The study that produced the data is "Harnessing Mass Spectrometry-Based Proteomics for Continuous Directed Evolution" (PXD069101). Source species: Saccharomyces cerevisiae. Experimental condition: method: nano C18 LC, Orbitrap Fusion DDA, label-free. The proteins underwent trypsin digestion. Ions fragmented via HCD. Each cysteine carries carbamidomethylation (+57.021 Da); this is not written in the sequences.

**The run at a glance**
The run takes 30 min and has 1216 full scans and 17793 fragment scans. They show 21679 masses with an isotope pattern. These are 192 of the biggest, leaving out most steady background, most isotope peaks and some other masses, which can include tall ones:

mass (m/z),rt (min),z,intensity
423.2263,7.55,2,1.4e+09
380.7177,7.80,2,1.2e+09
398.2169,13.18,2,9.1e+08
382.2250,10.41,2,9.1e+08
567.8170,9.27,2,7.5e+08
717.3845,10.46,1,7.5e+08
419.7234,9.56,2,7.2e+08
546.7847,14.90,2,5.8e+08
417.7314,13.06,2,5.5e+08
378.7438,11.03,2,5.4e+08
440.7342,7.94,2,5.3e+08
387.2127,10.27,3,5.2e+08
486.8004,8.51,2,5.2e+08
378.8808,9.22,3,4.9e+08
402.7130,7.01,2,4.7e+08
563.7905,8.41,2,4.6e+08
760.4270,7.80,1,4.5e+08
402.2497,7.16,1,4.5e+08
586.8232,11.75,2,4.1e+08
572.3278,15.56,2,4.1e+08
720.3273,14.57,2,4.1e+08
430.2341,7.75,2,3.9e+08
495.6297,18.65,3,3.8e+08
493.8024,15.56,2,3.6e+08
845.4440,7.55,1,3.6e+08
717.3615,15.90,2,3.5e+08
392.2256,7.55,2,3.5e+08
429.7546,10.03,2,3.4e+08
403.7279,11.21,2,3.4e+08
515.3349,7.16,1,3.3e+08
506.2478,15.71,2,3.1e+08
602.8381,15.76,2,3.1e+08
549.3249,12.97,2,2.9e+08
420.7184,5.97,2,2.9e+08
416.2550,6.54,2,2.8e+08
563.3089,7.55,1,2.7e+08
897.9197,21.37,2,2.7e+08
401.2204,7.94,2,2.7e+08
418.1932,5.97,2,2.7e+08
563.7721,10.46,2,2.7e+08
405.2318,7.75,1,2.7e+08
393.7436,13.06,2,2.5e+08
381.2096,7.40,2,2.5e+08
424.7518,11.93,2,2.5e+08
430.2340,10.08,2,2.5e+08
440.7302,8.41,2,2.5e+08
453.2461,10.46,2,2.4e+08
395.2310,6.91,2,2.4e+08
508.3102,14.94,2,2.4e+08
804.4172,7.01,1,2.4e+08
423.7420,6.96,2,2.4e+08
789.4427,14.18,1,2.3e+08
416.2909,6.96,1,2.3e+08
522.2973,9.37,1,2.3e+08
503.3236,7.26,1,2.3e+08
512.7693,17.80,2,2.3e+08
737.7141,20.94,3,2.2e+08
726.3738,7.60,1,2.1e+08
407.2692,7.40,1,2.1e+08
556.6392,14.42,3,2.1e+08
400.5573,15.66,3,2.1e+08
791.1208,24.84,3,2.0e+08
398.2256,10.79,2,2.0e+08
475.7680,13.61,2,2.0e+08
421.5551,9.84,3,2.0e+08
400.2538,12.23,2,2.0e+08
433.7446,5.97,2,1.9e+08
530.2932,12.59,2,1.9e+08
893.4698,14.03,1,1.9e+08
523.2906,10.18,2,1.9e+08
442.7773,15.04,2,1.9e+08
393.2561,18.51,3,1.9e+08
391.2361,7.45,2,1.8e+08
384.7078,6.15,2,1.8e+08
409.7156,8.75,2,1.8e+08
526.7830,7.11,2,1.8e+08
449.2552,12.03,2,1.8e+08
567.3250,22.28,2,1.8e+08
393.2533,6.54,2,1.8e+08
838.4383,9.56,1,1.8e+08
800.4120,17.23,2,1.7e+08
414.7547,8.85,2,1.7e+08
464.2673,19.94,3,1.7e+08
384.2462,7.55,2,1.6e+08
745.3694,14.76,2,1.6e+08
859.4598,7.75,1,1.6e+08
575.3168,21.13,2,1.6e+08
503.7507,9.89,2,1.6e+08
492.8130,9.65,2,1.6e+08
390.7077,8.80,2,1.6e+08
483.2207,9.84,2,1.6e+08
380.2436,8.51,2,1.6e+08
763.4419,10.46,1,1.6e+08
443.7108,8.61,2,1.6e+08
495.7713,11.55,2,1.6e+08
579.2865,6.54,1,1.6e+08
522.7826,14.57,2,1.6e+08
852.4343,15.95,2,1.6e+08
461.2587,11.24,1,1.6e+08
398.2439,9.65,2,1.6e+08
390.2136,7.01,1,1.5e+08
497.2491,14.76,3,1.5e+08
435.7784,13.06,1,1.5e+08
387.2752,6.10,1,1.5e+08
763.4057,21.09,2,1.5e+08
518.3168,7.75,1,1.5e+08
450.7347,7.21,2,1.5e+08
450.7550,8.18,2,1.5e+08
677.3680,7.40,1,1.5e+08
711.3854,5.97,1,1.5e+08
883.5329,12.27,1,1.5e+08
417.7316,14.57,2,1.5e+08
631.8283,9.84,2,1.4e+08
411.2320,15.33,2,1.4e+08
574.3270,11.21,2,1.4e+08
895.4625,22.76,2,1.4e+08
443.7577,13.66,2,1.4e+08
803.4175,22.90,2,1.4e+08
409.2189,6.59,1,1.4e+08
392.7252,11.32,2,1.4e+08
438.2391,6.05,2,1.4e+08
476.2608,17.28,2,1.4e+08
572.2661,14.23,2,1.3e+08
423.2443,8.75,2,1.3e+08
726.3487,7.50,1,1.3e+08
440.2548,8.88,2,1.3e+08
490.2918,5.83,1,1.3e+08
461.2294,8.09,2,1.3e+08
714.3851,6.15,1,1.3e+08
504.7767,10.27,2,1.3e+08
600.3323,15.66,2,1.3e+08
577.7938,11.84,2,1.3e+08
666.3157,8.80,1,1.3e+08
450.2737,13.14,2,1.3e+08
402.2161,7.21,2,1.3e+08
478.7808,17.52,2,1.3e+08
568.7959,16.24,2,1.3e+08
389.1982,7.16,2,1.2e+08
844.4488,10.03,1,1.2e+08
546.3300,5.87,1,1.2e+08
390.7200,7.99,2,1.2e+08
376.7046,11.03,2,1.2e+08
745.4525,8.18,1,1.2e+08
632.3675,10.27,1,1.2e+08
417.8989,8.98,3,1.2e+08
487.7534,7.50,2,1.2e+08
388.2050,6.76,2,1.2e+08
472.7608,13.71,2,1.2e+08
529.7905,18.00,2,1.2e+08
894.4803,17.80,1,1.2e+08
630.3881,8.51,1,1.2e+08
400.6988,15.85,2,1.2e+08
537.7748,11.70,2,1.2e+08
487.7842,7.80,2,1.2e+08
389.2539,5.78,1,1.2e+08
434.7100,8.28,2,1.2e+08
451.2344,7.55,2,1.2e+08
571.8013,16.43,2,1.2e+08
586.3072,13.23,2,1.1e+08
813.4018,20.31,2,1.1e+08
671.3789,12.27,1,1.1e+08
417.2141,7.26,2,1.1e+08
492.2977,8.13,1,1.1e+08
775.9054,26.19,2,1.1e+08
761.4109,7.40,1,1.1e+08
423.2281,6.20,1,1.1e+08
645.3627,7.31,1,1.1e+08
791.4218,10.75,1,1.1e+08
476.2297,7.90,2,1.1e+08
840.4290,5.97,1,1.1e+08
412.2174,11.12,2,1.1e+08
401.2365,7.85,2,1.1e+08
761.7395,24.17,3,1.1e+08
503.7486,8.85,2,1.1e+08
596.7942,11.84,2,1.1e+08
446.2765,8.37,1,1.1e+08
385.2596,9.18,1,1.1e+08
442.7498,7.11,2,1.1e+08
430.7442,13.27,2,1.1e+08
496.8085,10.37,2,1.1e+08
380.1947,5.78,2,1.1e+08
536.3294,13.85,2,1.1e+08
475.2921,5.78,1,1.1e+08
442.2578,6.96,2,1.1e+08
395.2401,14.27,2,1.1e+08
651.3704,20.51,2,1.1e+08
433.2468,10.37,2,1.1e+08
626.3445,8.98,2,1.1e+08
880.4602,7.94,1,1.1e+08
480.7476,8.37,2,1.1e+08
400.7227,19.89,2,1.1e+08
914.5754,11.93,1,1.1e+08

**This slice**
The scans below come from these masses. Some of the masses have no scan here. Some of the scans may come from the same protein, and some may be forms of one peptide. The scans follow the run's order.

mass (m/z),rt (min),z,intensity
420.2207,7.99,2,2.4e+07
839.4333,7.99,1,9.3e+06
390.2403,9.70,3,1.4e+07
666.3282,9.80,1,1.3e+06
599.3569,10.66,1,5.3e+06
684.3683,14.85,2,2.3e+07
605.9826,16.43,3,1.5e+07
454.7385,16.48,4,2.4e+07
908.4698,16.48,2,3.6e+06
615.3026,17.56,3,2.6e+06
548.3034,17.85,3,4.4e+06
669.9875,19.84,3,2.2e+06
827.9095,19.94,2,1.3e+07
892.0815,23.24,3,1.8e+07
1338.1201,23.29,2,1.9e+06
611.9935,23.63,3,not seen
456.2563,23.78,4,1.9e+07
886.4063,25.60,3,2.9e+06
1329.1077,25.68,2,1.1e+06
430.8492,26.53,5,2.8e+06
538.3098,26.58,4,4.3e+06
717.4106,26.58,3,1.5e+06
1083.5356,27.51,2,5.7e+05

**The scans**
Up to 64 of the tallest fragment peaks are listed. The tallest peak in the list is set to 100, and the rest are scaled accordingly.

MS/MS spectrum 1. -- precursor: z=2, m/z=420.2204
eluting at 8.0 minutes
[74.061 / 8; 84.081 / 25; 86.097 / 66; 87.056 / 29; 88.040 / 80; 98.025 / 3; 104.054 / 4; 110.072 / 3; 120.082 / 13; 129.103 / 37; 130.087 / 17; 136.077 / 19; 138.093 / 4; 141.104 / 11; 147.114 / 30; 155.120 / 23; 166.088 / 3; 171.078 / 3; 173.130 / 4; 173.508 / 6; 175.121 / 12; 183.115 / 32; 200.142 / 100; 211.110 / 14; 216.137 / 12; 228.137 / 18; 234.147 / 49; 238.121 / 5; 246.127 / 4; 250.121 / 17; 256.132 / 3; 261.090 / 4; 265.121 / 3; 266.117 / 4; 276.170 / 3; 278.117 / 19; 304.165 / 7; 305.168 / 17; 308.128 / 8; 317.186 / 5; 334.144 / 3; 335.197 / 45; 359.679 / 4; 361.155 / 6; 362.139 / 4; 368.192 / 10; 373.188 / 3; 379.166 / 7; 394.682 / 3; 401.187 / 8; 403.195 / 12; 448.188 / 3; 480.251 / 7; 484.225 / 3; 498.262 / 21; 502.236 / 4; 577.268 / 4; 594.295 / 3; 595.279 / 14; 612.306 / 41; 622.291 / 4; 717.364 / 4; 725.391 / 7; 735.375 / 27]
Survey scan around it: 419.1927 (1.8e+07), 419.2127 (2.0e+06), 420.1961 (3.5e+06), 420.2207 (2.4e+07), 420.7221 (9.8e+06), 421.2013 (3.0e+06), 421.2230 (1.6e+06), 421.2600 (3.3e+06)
Likeliest peptide: NLNYTSK (prob. 99%)
Interpreted peaks: y1 (147.114), y2 (234.147), y3 (335.197), y4 (498.262), y5 (612.306), y6 (725.391), b2 (228.137), y1-H2O (129.103), y1-NH3 (130.087), y2-H2O (216.137), y3-H2O (317.186), y4-H2O (480.251), y5-H2O (594.295), y5-NH3 (595.279), b2-NH3 (211.110), a1 (87.056), a2 (200.142), NY-CO internal (250.121), YT internal (265.121), NY internal (278.117), NYT-H2O internal (361.155), NYT internal (379.166), imm(T) (74.061), imm(K-NH3) (84.081), imm(L/I) (86.097), imm(Y) (136.077)

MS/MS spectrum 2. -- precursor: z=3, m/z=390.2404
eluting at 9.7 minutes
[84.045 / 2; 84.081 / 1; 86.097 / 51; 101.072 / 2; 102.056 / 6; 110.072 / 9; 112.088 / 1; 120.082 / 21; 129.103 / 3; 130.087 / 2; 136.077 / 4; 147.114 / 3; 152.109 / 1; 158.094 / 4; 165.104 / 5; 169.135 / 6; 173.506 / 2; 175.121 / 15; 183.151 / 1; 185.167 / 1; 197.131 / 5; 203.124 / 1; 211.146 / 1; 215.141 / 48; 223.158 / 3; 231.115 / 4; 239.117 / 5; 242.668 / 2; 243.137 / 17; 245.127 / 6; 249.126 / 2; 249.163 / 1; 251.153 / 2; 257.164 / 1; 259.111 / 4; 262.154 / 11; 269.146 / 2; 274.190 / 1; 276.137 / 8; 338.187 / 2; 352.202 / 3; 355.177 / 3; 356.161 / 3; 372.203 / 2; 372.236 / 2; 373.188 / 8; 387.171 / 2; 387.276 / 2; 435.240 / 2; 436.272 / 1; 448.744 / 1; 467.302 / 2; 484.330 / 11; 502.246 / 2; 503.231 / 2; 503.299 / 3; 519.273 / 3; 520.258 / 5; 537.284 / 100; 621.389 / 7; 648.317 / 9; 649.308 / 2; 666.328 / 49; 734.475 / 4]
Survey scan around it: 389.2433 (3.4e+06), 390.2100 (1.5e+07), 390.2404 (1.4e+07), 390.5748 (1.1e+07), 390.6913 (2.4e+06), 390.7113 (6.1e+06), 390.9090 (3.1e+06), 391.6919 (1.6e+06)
Likeliest peptide: PVTHIHPLVR (prob. 99%)
Interpreted peaks: y1 (175.121), y2 (274.190), y3 (387.276), y4 (484.330), y4^2+ (242.668), y5 (621.389), y6 (734.475), y7^2+ (436.272), b2 (197.131), b4 (435.240), y1-NH3 (158.094), y2-NH3 (257.164), y4-NH3 (467.302), a2 (169.135), VTH internal (338.187), THI internal (352.202), imm(L/I) (86.097), imm(H) (110.072), imm(R-NH3) (112.088)

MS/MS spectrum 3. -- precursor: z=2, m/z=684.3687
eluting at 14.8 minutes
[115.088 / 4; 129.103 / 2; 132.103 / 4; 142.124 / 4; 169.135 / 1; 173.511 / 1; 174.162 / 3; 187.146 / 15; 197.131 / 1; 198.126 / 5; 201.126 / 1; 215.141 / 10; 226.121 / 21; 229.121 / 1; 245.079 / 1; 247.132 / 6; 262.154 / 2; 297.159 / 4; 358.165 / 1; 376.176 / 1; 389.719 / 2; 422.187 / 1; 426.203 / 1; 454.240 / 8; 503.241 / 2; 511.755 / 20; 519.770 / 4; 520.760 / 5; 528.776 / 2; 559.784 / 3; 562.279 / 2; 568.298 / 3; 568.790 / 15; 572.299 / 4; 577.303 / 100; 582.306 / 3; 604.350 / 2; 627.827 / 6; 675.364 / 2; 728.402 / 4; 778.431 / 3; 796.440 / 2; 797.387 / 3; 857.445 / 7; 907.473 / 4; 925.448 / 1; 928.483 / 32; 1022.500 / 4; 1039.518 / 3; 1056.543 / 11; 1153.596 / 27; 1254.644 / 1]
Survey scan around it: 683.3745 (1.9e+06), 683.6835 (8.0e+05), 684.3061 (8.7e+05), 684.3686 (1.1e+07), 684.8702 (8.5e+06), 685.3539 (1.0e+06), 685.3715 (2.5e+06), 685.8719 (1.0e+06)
Likeliest peptide: ITPQAERPVEDL (prob. 99%)
Interpreted peaks: y1 (132.103), y2 (247.132), y3 (376.176), y5 (572.299), y6 (728.402), y7 (857.445), y8 (928.483), y9 (1056.543), y9^2+ (528.776), y10 (1153.596), y10^2+ (577.303), y11 (1254.644), y11^2+ (627.827), b2 (215.141), b7 (796.440), y2-H2O (229.121), y3-H2O (358.165), y9-NH3 (1039.518), y9-H2O^2+ (519.770), y10-H2O^2+ (568.298), y10-NH3^2+ (568.790), b2-H2O (197.131), b7-H2O (778.431), b7-H2O^2+ (389.719), a2 (187.146), precursor-H2O^2+ (675.364), PQ-CO internal (198.126), PQ internal (226.121), ED internal (245.079), PQA internal (297.159), PQAE internal (426.203), PQAER internal (582.306)

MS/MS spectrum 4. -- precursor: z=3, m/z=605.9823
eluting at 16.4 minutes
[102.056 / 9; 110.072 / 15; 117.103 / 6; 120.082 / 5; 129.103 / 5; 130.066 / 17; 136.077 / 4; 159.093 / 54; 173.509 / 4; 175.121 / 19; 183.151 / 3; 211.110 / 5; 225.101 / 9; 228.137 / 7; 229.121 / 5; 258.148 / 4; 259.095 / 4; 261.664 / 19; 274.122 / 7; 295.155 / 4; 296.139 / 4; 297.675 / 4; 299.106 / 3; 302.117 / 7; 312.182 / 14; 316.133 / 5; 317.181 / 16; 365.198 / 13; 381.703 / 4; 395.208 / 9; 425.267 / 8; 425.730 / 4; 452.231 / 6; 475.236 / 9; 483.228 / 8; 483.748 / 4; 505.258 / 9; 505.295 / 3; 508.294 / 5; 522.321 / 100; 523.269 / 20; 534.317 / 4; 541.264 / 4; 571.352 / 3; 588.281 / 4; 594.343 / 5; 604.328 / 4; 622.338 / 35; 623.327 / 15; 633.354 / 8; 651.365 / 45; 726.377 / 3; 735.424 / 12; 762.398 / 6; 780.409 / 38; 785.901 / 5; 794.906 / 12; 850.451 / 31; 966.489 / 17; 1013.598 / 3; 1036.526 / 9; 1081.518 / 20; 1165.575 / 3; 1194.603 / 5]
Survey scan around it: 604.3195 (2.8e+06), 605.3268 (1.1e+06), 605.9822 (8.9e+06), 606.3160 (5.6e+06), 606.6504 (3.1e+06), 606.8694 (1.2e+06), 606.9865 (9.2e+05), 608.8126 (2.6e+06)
Likeliest peptide: VQHSAVIDWEEPIHR (prob. 99%)
Interpreted peaks: y1 (175.121), y2 (312.182), y3 (425.267), y4 (522.321), y4^2+ (261.664), y5 (651.365), y6 (780.409), y7 (966.489), y7^2+ (483.748), y8 (1081.518), y8^2+ (541.264), y9 (1194.603), y12^2+ (726.377), y13^2+ (794.906), b2 (228.137), b3 (365.198), b4 (452.231), b5 (523.269), b6 (622.338), b7 (735.424), b8 (850.451), b8^2+ (425.730), b9 (1036.526), b10 (1165.575), y2-NH3 (295.155), y4-NH3 (505.295), y5-H2O (633.354), y5-H2O^2+ (317.181), y6-H2O (762.398), y6-H2O^2+ (381.703), y7-NH3^2+ (475.236), y13-H2O^2+ (785.901), b2-NH3 (211.110), b5-H2O (505.258), b6-H2O (604.328), a6 (594.343), HS internal (225.101), ID internal (229.121), SAV internal (258.148), EE internal (259.095), DW-CO internal (274.122), HSA internal (296.139), DW internal (302.117), WE internal (316.133), HSAV internal (395.208), imm(E) (102.056), imm(H) (110.072), imm(W) (159.093)

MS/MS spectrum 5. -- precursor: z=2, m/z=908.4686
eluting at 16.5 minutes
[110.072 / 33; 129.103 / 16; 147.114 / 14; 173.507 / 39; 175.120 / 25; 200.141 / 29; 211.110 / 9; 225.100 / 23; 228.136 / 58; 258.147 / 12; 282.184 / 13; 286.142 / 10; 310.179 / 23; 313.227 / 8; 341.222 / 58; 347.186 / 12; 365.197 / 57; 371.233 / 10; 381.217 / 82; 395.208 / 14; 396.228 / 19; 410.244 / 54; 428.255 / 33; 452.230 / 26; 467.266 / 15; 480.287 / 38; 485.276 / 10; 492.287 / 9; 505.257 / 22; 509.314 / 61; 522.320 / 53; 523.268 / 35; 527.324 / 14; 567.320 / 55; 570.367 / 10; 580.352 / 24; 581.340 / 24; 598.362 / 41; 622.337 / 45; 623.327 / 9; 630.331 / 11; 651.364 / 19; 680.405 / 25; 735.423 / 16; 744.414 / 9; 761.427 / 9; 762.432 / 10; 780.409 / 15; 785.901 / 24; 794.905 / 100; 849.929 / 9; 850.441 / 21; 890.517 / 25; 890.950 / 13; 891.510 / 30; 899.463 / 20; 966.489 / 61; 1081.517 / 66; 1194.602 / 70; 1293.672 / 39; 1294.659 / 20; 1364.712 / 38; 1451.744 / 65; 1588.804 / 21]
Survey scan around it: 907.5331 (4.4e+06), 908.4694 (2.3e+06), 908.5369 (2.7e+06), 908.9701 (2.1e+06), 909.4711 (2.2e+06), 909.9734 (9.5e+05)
Same neutral mass as scan 4, at another charge and at about the same time. Shared peaks include that scan's y1, y4, y5, y6, y7, y8, y9 and y13^2+.
Likeliest peptide: VQHSAVIDWEEPIHR (prob. 99%)
Interpreted peaks: y1 (175.120), y4 (522.320), y5 (651.364), y6 (780.409), y7 (966.489), y8 (1081.517), y9 (1194.602), y10 (1293.672), y11 (1364.712), y12 (1451.744), y13 (1588.804), y13^2+ (794.905), b2 (228.136), b3 (365.197), b4 (452.230), b5 (523.268), b6 (622.337), b7 (735.423), y13-H2O^2+ (785.901), y14-H2O^2+ (849.929), b2-NH3 (211.110), b3-H2O (347.186), b5-H2O (505.257), a2 (200.141), precursor-H2O^2+ (899.463), HS internal (225.100), SAV internal (258.147), SAVI internal (371.233), HSAV internal (395.208), imm(H) (110.072)

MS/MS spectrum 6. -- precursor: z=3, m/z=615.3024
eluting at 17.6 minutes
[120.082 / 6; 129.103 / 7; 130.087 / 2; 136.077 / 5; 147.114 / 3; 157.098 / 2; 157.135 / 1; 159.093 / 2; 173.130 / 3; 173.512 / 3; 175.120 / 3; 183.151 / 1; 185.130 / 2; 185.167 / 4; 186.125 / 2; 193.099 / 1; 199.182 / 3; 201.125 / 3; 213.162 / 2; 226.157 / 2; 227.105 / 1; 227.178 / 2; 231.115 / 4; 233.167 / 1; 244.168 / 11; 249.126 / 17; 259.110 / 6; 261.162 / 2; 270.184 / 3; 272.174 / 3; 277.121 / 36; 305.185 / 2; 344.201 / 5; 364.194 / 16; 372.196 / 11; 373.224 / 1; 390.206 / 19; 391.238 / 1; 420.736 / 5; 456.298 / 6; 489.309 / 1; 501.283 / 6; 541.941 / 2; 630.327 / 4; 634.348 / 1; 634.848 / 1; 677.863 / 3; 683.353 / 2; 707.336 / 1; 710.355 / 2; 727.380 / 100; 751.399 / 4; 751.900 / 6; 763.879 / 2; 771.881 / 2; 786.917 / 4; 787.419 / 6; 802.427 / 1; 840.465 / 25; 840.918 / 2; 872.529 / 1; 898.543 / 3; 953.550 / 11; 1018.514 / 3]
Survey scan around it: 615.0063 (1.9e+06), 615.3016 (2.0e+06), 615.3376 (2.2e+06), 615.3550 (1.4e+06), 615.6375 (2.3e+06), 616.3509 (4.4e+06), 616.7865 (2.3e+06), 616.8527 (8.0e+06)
Likeliest peptide: YGPLEFHEYHDPALR (prob. 90%)
Interpreted peaks: y1 (175.120), y4 (456.298), y12^2+ (763.879), y13^3+ (541.941), y14^2+ (840.918), a2 (193.099), imm(F) (120.082), imm(Y) (136.077)

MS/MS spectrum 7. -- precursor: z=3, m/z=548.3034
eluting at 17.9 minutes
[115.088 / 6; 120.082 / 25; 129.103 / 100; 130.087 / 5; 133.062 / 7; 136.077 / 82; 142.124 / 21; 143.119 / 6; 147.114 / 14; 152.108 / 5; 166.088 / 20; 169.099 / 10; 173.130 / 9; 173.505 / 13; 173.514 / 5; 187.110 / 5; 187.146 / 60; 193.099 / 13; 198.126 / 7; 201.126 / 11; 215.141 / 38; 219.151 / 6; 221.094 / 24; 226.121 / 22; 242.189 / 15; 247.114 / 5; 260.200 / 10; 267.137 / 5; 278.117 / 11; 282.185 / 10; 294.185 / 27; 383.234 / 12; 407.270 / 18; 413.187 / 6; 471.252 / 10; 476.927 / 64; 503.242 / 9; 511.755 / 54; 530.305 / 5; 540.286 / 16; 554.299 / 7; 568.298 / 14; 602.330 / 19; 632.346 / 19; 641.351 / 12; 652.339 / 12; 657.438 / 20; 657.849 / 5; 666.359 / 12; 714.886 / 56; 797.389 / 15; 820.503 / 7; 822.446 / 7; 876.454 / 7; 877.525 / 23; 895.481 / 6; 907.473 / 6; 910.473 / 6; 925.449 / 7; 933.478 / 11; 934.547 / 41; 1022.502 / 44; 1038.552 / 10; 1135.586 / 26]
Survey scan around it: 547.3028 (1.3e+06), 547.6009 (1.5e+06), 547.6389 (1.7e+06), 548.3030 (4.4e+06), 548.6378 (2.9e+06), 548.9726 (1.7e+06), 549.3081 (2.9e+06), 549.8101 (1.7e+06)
Against scan 3, the neutral mass is about 275.17 Da heavier. Recurring here: that scan's b2. Moved by the same mass, divided by the ion's charge: that scan's y1 to 407.270 (y3 here), y9^2+ to 666.359 (y11^2+ here), y10^2+ to 714.886 (y12^2+ here).
Likeliest peptide: ITPQAERPVEDLKF (prob. 90%)
Interpreted peaks: y1 (166.088), y2 (294.185), y3 (407.270), y10^2+ (602.330), y11^2+ (666.359), y12^2+ (714.886), y12^3+ (476.927), b2 (215.141), y11-NH3^2+ (657.849), a2 (187.146), imm(F) (120.082)

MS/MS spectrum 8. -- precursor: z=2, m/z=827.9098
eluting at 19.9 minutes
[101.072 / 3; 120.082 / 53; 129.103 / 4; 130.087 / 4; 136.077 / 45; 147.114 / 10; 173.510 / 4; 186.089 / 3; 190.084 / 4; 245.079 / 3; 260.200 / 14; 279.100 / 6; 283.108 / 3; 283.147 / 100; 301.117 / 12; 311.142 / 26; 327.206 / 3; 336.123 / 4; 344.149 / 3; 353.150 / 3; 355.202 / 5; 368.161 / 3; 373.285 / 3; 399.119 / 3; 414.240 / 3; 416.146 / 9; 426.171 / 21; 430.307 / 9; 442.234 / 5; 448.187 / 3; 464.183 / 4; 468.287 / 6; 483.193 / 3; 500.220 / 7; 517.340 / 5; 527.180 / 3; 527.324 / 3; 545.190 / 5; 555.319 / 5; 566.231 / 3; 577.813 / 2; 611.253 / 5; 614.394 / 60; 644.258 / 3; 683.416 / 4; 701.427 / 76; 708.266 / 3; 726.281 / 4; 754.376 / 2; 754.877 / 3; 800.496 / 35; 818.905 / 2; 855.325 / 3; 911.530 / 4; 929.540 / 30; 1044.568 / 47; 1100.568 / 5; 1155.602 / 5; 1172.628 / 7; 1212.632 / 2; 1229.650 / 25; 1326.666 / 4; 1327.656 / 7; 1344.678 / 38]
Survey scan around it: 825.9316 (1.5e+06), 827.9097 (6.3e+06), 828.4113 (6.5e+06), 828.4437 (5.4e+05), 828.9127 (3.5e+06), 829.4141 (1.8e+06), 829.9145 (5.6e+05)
Likeliest peptide: FYDGQDEVSPSGLLK (prob. 99%)
Interpreted peaks: y1 (147.114), y2 (260.200), y3 (373.285), y4 (430.307), y5 (517.340), y6 (614.394), y7 (701.427), y8 (800.496), y9 (929.540), y10 (1044.568), y11 (1172.628), y12 (1229.650), y13 (1344.678), y14^2+ (754.376), b2 (311.142), b3 (426.171), b4 (483.193), b5 (611.253), b6 (726.281), b7 (855.325), y1-H2O (129.103), y1-NH3 (130.087), y7-H2O (683.416), y9-H2O (911.530), y11-NH3 (1155.602), y11-H2O^2+ (577.813), y12-NH3 (1212.632), y13-H2O (1326.666), y13-NH3 (1327.656), b6-H2O (708.266), a2 (283.147), precursor-H2O^2+ (818.905), GQ internal (186.089), DE internal (245.079), YD internal (279.100), DGQ internal (301.117), YDG internal (336.123), DEV internal (344.149), PSGL internal (355.202), DGQD internal (416.146), YDGQ internal (464.183), PSGLL internal (468.287), imm(Q) (101.072), imm(F) (120.082), imm(Y) (136.077), y14^2+ isotope (754.877)

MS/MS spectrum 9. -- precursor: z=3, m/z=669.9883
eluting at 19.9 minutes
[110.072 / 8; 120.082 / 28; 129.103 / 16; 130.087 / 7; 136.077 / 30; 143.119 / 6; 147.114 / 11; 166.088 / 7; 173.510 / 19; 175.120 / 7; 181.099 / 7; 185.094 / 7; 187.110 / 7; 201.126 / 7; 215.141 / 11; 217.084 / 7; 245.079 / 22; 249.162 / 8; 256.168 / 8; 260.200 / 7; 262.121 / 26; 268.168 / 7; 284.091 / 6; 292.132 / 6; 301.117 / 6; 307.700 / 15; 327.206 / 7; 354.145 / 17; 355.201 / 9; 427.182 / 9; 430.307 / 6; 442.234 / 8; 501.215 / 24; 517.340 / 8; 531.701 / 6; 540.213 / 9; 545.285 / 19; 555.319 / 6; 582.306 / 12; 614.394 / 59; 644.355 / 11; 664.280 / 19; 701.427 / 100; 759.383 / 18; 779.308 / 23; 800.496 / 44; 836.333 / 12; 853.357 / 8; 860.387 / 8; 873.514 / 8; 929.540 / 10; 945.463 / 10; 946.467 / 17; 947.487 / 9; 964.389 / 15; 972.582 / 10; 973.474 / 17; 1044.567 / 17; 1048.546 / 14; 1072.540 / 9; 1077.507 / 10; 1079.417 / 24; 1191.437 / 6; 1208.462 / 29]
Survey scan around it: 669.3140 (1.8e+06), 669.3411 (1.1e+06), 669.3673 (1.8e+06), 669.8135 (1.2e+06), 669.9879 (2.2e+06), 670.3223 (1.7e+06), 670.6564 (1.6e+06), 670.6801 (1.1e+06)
Against scan 8, this peptide measures about 353.14 Da heavier. Recurring here: scan 8's y2, y4, y5, y6, y7, y8, y9 and y10. Shifted by that mass: that scan's b2 to 664.280 (b5 here), b3 to 779.308 (b6 here), b4 to 836.333 (b7 here), b5 to 964.389 (b8 here), b6 to 1079.417 (b9 here).
Likeliest peptide: DTHFYDGQDEVSPSGLLK (prob. 99%)
Interpreted peaks: y1 (147.114), y2 (260.200), y4 (430.307), y5 (517.340), y6 (614.394), y6^2+ (307.700), y7 (701.427), y8 (800.496), y9 (929.540), y10 (1044.567), b2 (217.084), b3 (354.145), b4 (501.215), b5 (664.280), b6 (779.308), b7 (836.333), b8 (964.389), b9 (1079.417), b9^2+ (540.213), b10 (1208.462), y1-H2O (129.103), y1-NH3 (130.087), b9-NH3^2+ (531.701), b10-NH3 (1191.437), SP internal (185.094), VS internal (187.110), DE internal (245.079), DGQ internal (301.117), PSGL internal (355.201), imm(H) (110.072), imm(F) (120.082), imm(Y) (136.077)

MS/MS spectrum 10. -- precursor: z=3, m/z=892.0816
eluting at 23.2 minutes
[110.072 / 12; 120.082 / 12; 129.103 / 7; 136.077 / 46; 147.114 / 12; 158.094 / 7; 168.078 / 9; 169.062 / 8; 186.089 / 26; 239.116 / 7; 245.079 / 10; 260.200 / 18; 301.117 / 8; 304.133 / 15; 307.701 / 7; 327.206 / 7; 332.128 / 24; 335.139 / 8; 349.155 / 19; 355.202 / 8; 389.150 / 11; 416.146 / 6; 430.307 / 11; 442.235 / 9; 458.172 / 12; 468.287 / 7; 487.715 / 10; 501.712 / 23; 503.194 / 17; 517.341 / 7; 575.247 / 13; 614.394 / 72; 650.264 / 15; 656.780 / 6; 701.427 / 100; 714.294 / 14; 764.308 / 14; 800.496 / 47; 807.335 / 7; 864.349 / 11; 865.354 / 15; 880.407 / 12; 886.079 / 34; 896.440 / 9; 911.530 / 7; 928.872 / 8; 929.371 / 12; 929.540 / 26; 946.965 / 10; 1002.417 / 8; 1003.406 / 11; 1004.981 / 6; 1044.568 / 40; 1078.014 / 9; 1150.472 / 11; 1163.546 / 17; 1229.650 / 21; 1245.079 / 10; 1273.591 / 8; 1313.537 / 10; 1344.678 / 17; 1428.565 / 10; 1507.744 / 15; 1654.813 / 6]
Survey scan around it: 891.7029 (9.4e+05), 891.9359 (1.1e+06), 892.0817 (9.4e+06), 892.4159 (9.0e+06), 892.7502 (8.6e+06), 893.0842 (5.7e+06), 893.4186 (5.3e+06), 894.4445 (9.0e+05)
Relative to scan 9, the neutral mass is about 666.28 Da heavier. Recurring here: that scan's y4, y5, y6, y6^2+, y7, y8, y9 and y10.
Likeliest peptide: QGYGNFDTHFYDGQDEVSPSGLLK (prob. 99%)
Interpreted peaks: y1 (147.114), y2 (260.200), y4 (430.307), y5 (517.341), y6 (614.394), y6^2+ (307.701), y7 (701.427), y8 (800.496), y9 (929.540), y10 (1044.568), y12 (1229.650), y13 (1344.678), y14 (1507.744), y15 (1654.813), y16^2+ (896.440), y17^2+ (946.965), y19^2+ (1078.014), y21^2+ (1163.546), y22^2+ (1245.079), y23^2+ (1273.591), b2 (186.089), b3 (349.155), y1-H2O (129.103), y9-H2O (911.530), b2-H2O (168.078), b2-NH3 (169.062), b3-NH3 (332.128), b4-NH3 (389.150), b5-NH3 (503.194), b6-NH3 (650.264), b7-H2O (764.308), b8-H2O (865.354), b9-H2O (1002.417), b9-NH3 (1003.406), b9-H2O^2+ (501.712), b10-NH3 (1150.472), b10-H2O^2+ (575.247), b11-NH3 (1313.537), b11-H2O^2+ (656.780), b12-NH3 (1428.565), b12-H2O^2+ (714.294), b15-H2O^2+ (864.349), b16-H2O^2+ (928.872), b16-NH3^2+ (929.371), a2 (158.094), precursor-H2O^3+ (886.079), TH internal (239.116), DE internal (245.079), DGQ internal (301.117), YGN internal (335.139), PSGL internal (355.202), DGQD internal (416.146), PSGLL internal (468.287), imm(H) (110.072), imm(F) (120.082), imm(Y) (136.077)

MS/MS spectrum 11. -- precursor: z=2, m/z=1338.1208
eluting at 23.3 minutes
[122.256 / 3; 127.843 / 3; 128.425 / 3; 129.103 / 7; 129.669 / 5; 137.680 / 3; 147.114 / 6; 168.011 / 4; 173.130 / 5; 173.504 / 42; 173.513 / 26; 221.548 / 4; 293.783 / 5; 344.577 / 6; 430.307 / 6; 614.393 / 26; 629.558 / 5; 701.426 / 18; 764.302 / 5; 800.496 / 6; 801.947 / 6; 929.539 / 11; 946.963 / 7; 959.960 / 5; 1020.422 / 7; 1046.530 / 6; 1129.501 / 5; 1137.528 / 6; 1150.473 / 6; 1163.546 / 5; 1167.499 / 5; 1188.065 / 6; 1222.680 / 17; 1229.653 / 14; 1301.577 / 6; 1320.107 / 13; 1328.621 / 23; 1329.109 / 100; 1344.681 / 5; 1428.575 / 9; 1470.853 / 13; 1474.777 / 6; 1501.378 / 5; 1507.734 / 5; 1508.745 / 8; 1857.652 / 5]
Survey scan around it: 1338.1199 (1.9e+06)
Likeliest peptide: QGYGNFDTHFYDGQDEVSPSGLLK as its M+1 isotope (prob. 99%)
Interpreted peaks: y1 (147.114), y4 (430.307), y6 (614.393), y7 (701.426), y8 (800.496), y9 (929.539), y12 (1229.653), y13 (1344.681), y14 (1507.734), y17^2+ (946.963), y21^2+ (1163.546), b9 (1020.422), b10 (1167.499), y1-H2O (129.103), b7-H2O (764.302), b10-NH3 (1150.473), b12-NH3 (1428.575), precursor-H2O^2+ (1328.621), precursor-NH3^2+ (1329.109), y14 isotope (1508.745)

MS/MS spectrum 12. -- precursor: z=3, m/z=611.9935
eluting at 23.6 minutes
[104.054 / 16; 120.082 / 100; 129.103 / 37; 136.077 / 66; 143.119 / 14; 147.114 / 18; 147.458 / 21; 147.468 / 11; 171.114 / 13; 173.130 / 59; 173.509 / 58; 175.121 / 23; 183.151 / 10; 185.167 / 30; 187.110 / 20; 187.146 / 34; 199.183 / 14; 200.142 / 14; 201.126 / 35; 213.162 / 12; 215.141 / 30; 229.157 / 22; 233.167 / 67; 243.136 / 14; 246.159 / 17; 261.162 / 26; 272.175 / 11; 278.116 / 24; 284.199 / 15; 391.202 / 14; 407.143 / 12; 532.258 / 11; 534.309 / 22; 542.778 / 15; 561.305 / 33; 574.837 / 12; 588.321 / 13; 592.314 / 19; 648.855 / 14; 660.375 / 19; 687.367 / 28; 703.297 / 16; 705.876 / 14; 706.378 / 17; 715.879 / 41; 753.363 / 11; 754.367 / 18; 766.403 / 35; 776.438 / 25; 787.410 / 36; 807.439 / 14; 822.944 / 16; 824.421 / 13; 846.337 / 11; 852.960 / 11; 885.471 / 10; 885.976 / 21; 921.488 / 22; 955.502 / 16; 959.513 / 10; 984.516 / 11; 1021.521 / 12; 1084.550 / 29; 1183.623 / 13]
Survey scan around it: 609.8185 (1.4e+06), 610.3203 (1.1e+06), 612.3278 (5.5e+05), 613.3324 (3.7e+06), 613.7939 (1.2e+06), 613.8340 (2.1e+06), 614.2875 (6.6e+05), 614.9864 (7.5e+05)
Likeliest peptide: FLYNLVESSHDLQLR (prob. 99%)
Interpreted peaks: y1 (175.121), y8 (955.502), y9 (1084.550), y9^2+ (542.778), y10 (1183.623), y10^2+ (592.314), y11^2+ (648.855), y12^2+ (705.876), y13^2+ (787.410), b2 (261.162), a2 (233.167), LYN internal (391.202), imm(F) (120.082), imm(Y) (136.077), y12^2+ isotope (706.378)

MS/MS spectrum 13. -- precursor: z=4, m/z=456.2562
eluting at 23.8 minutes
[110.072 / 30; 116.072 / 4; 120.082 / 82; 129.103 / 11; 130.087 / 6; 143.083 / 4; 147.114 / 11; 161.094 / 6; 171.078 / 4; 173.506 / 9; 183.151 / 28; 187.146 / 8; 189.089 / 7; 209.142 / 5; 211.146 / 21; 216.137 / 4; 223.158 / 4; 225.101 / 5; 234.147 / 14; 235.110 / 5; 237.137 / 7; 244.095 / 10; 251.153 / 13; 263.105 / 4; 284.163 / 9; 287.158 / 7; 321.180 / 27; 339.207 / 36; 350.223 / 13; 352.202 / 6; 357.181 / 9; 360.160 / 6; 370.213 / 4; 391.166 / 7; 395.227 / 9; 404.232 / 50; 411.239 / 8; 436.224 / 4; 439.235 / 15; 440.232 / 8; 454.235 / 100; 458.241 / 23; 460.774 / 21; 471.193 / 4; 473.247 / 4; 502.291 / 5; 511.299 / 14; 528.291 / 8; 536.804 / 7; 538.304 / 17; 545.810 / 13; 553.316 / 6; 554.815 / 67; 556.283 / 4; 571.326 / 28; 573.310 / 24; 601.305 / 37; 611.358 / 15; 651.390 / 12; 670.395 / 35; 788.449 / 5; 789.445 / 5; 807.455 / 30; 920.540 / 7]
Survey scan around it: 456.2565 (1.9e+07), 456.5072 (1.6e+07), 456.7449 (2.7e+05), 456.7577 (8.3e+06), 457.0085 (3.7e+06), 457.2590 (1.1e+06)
Likeliest peptide: PLQDFLSTLHVIHSSK (prob. 99%)
Interpreted peaks: y1 (147.114), y2 (234.147), y3 (321.180), y3^2+ (161.094), y4 (458.241), y5 (571.326), y6 (670.395), y7 (807.455), y7^2+ (404.232), y8 (920.540), y8^2+ (460.774), y9^2+ (511.299), y10^2+ (554.815), y10^3+ (370.213), y11^2+ (611.358), b2 (211.146), b3 (339.207), b4 (454.235), b5 (601.305), y1-H2O (129.103), y1-NH3 (130.087), y2-H2O (216.137), y4-H2O (440.232), y5-H2O (553.316), y7-H2O (789.445), y7-H2O^2+ (395.227), y9-H2O^2+ (502.291), y10-H2O^2+ (545.810), b4-H2O (436.224), a2 (183.151), a5 (573.310), ST-H2O internal (171.078), ST internal (189.089), HV-CO internal (209.142), LH-CO internal (223.158), HS internal (225.101), DF-CO internal (235.110), HV internal (237.137), QD internal (244.095), LH internal (251.153), DF internal (263.105), LHV internal (350.223), TLH internal (352.202), LQD internal (357.181), QDF internal (391.166), STLH internal (439.235), imm(H) (110.072), imm(F) (120.082)

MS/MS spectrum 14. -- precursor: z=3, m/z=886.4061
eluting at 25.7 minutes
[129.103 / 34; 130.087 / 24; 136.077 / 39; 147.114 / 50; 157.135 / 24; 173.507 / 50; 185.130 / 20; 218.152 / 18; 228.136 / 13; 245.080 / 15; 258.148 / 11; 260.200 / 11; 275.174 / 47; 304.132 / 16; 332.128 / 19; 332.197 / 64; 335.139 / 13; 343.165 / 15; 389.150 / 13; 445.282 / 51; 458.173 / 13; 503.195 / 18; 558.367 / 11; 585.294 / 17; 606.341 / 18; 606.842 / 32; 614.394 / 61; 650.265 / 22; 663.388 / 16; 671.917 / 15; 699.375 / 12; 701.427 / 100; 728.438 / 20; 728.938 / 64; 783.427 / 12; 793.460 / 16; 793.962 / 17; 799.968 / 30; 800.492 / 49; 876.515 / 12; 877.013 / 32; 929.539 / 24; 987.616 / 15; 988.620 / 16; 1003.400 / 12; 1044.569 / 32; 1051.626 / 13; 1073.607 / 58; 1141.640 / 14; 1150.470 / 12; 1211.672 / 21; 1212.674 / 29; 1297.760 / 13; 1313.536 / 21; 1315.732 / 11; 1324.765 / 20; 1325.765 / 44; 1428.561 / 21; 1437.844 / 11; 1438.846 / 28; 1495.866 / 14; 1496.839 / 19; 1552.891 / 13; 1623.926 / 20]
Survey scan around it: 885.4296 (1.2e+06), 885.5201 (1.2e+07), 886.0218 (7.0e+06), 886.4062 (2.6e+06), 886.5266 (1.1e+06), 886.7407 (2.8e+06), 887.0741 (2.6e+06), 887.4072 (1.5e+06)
Relative to scan 10, the neutral mass is about 17.03 Da lighter. Recurring here: scan 10's y1, y2, y6, y7, y8, y9 and y10. Shifted by that mass: that scan's b3 to 332.128.
Likeliest peptide: [-17.0265]-QGYGNFDTHFYDGQDEVSPSGLLK (prob. 99%)
Interpreted peaks: y1 (147.114), y2 (260.200), y6 (614.394), y7 (701.427), y8 (800.492), y9 (929.539), y10 (1044.569), b3 (332.128), b4 (389.150), b5 (503.195), b6 (650.265), b9 (1003.400), b10 (1150.470), b11 (1313.536), b12 (1428.561), y1-H2O (129.103), y1-NH3 (130.087), a3 (304.132), SGL internal (258.148), YGN internal (335.139), imm(Y) (136.077)

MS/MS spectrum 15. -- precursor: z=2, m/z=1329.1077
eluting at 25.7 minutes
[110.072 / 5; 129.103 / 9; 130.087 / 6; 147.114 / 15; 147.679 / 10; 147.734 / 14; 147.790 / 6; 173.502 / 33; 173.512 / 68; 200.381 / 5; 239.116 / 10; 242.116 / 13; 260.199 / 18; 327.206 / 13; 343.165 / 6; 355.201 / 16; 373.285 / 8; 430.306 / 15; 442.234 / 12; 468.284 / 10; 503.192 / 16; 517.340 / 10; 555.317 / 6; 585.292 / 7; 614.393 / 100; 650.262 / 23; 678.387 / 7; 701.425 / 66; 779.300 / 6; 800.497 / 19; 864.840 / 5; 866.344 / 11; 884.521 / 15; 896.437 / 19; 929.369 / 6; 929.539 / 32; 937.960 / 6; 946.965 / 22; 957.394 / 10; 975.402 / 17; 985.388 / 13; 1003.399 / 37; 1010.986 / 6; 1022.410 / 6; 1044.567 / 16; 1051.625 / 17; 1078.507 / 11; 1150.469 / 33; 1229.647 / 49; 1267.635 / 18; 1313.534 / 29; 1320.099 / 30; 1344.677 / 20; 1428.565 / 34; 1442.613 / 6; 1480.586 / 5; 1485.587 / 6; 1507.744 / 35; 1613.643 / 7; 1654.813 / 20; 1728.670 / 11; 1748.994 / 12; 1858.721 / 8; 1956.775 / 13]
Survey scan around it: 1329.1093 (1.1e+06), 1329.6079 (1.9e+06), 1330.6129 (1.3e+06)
Same neutral mass as scan 14, in a different charge state and at about the same time. Shared peaks include that scan's b12, y1, y2, y6, y7, y8, y9 and y10.
Likeliest peptide: [-17.0265]-QGYGNFDTHFYDGQDEVSPSGLLK (prob. 99%)
Interpreted peaks: y1 (147.114), y2 (260.199), y3 (373.285), y4 (430.306), y5 (517.340), y6 (614.393), y7 (701.425), y8 (800.497), y9 (929.539), y10 (1044.567), y12 (1229.647), y13 (1344.677), y14 (1507.744), y15 (1654.813), y16^2+ (896.437), y17^2+ (946.965), b5 (503.192), b6 (650.262), b8 (866.344), b9 (1003.399), b10 (1150.469), b11 (1313.534), b12 (1428.565), b13 (1485.587), b14 (1613.643), b15 (1728.670), b15^2+ (864.840), b16^2+ (929.369), b17 (1956.775), b18^2+ (1022.410), y1-H2O (129.103), y1-NH3 (130.087), y17-H2O^2+ (937.960), b9-H2O (985.388), a9 (975.402), precursor-H2O^2+ (1320.099), TH internal (239.116), PSG internal (242.116), PSGL internal (355.201), PSGLL internal (468.284), imm(H) (110.072)

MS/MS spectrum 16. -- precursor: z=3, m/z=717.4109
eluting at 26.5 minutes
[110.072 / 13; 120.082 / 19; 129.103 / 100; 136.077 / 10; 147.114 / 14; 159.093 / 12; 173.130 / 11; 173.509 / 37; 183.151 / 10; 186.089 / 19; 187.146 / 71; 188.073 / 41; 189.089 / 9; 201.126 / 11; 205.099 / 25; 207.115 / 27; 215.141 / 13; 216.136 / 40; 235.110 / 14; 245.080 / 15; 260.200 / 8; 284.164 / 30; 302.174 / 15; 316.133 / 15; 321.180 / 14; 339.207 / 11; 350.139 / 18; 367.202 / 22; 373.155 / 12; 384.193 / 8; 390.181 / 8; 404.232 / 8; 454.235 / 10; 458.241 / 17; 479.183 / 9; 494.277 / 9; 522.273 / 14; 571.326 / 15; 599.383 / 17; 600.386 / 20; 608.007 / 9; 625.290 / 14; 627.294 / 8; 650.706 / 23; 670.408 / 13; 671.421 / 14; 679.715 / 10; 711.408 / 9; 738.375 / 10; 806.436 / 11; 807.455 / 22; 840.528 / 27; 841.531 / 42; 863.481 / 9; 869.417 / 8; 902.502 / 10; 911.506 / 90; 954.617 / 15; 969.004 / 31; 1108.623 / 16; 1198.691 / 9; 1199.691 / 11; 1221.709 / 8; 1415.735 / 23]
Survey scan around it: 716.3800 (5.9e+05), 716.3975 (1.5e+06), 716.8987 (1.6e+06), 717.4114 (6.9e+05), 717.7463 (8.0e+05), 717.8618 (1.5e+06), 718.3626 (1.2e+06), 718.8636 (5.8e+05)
Against scan 13, the neutral mass is about 328.22 Da heavier. Recurring here: scan 13's y1, y3, y4, y5, y7 and y7^2+.
Likeliest peptide: LSKPLQDFLSTLHVIHSSK (prob. 99%)
Interpreted peaks: y1 (147.114), y3 (321.180), y4 (458.241), y5 (571.326), y7 (807.455), y7^2+ (404.232), y10 (1108.623), y11 (1221.709), y14^2+ (806.436), y16^2+ (911.506), y16^3+ (608.007), y17^3+ (650.706), y18^3+ (679.715), b2 (201.126), y1-H2O (129.103), y2-H2O (216.136), y16-H2O^2+ (902.502), a2 (173.130), precursor-H2O^3+ (711.408), LST-H2O internal (284.164), LST internal (302.174), PLQ internal (339.207), PLQD internal (454.235), imm(H) (110.072), imm(F) (120.082)

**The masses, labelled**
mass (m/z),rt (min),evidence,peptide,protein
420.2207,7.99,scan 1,NLNYTSK,JLP1
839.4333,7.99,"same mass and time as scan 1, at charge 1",NLNYTSK,JLP1
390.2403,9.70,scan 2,PVTHIHPLVR,JLP1
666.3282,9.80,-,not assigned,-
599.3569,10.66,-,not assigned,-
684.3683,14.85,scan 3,ITPQAERPVEDL,JLP1
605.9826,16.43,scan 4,VQHSAVIDWEEPIHR,JLP1
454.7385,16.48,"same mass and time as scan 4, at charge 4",VQHSAVIDWEEPIHR,JLP1
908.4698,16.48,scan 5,VQHSAVIDWEEPIHR,JLP1
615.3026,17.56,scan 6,YGPLEFHEYHDPALR,JLP1
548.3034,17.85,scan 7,ITPQAERPVEDLKF,JLP1
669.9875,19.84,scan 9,DTHFYDGQDEVSPSGLLK,JLP1
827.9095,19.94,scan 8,FYDGQDEVSPSGLLK,JLP1
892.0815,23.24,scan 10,QGYGNFDTHFYDGQDEVSPSGLLK,JLP1
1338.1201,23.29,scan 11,QGYGNFDTHFYDGQDEVSPSGLLK as its M+1 isotope,JLP1
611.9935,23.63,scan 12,FLYNLVESSHDLQLR,JLP1
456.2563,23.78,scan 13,PLQDFLSTLHVIHSSK,JLP1
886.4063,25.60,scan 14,[-17.0265]-QGYGNFDTHFYDGQDEVSPSGLLK,JLP1
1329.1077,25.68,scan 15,[-17.0265]-QGYGNFDTHFYDGQDEVSPSGLLK,JLP1
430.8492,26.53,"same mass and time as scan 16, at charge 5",LSKPLQDFLSTLHVIHSSK,JLP1
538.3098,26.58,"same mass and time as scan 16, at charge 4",LSKPLQDFLSTLHVIHSSK,JLP1
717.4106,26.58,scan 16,LSKPLQDFLSTLHVIHSSK,JLP1
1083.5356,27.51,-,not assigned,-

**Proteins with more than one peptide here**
- Scans 1, 2, 3, 4, 5, 6, 7, 8, 9, 10, 11, 12, 13, 14, 15 and 16: 12 peptides of Alpha-ketoglutarate-dependent sulfonate dioxygenase (JLP1, Q12358). These scans cover residues 28-58, 82-96, 257-275, 292-301, 335-349, 365-379 and 384-397 of its 412 residues.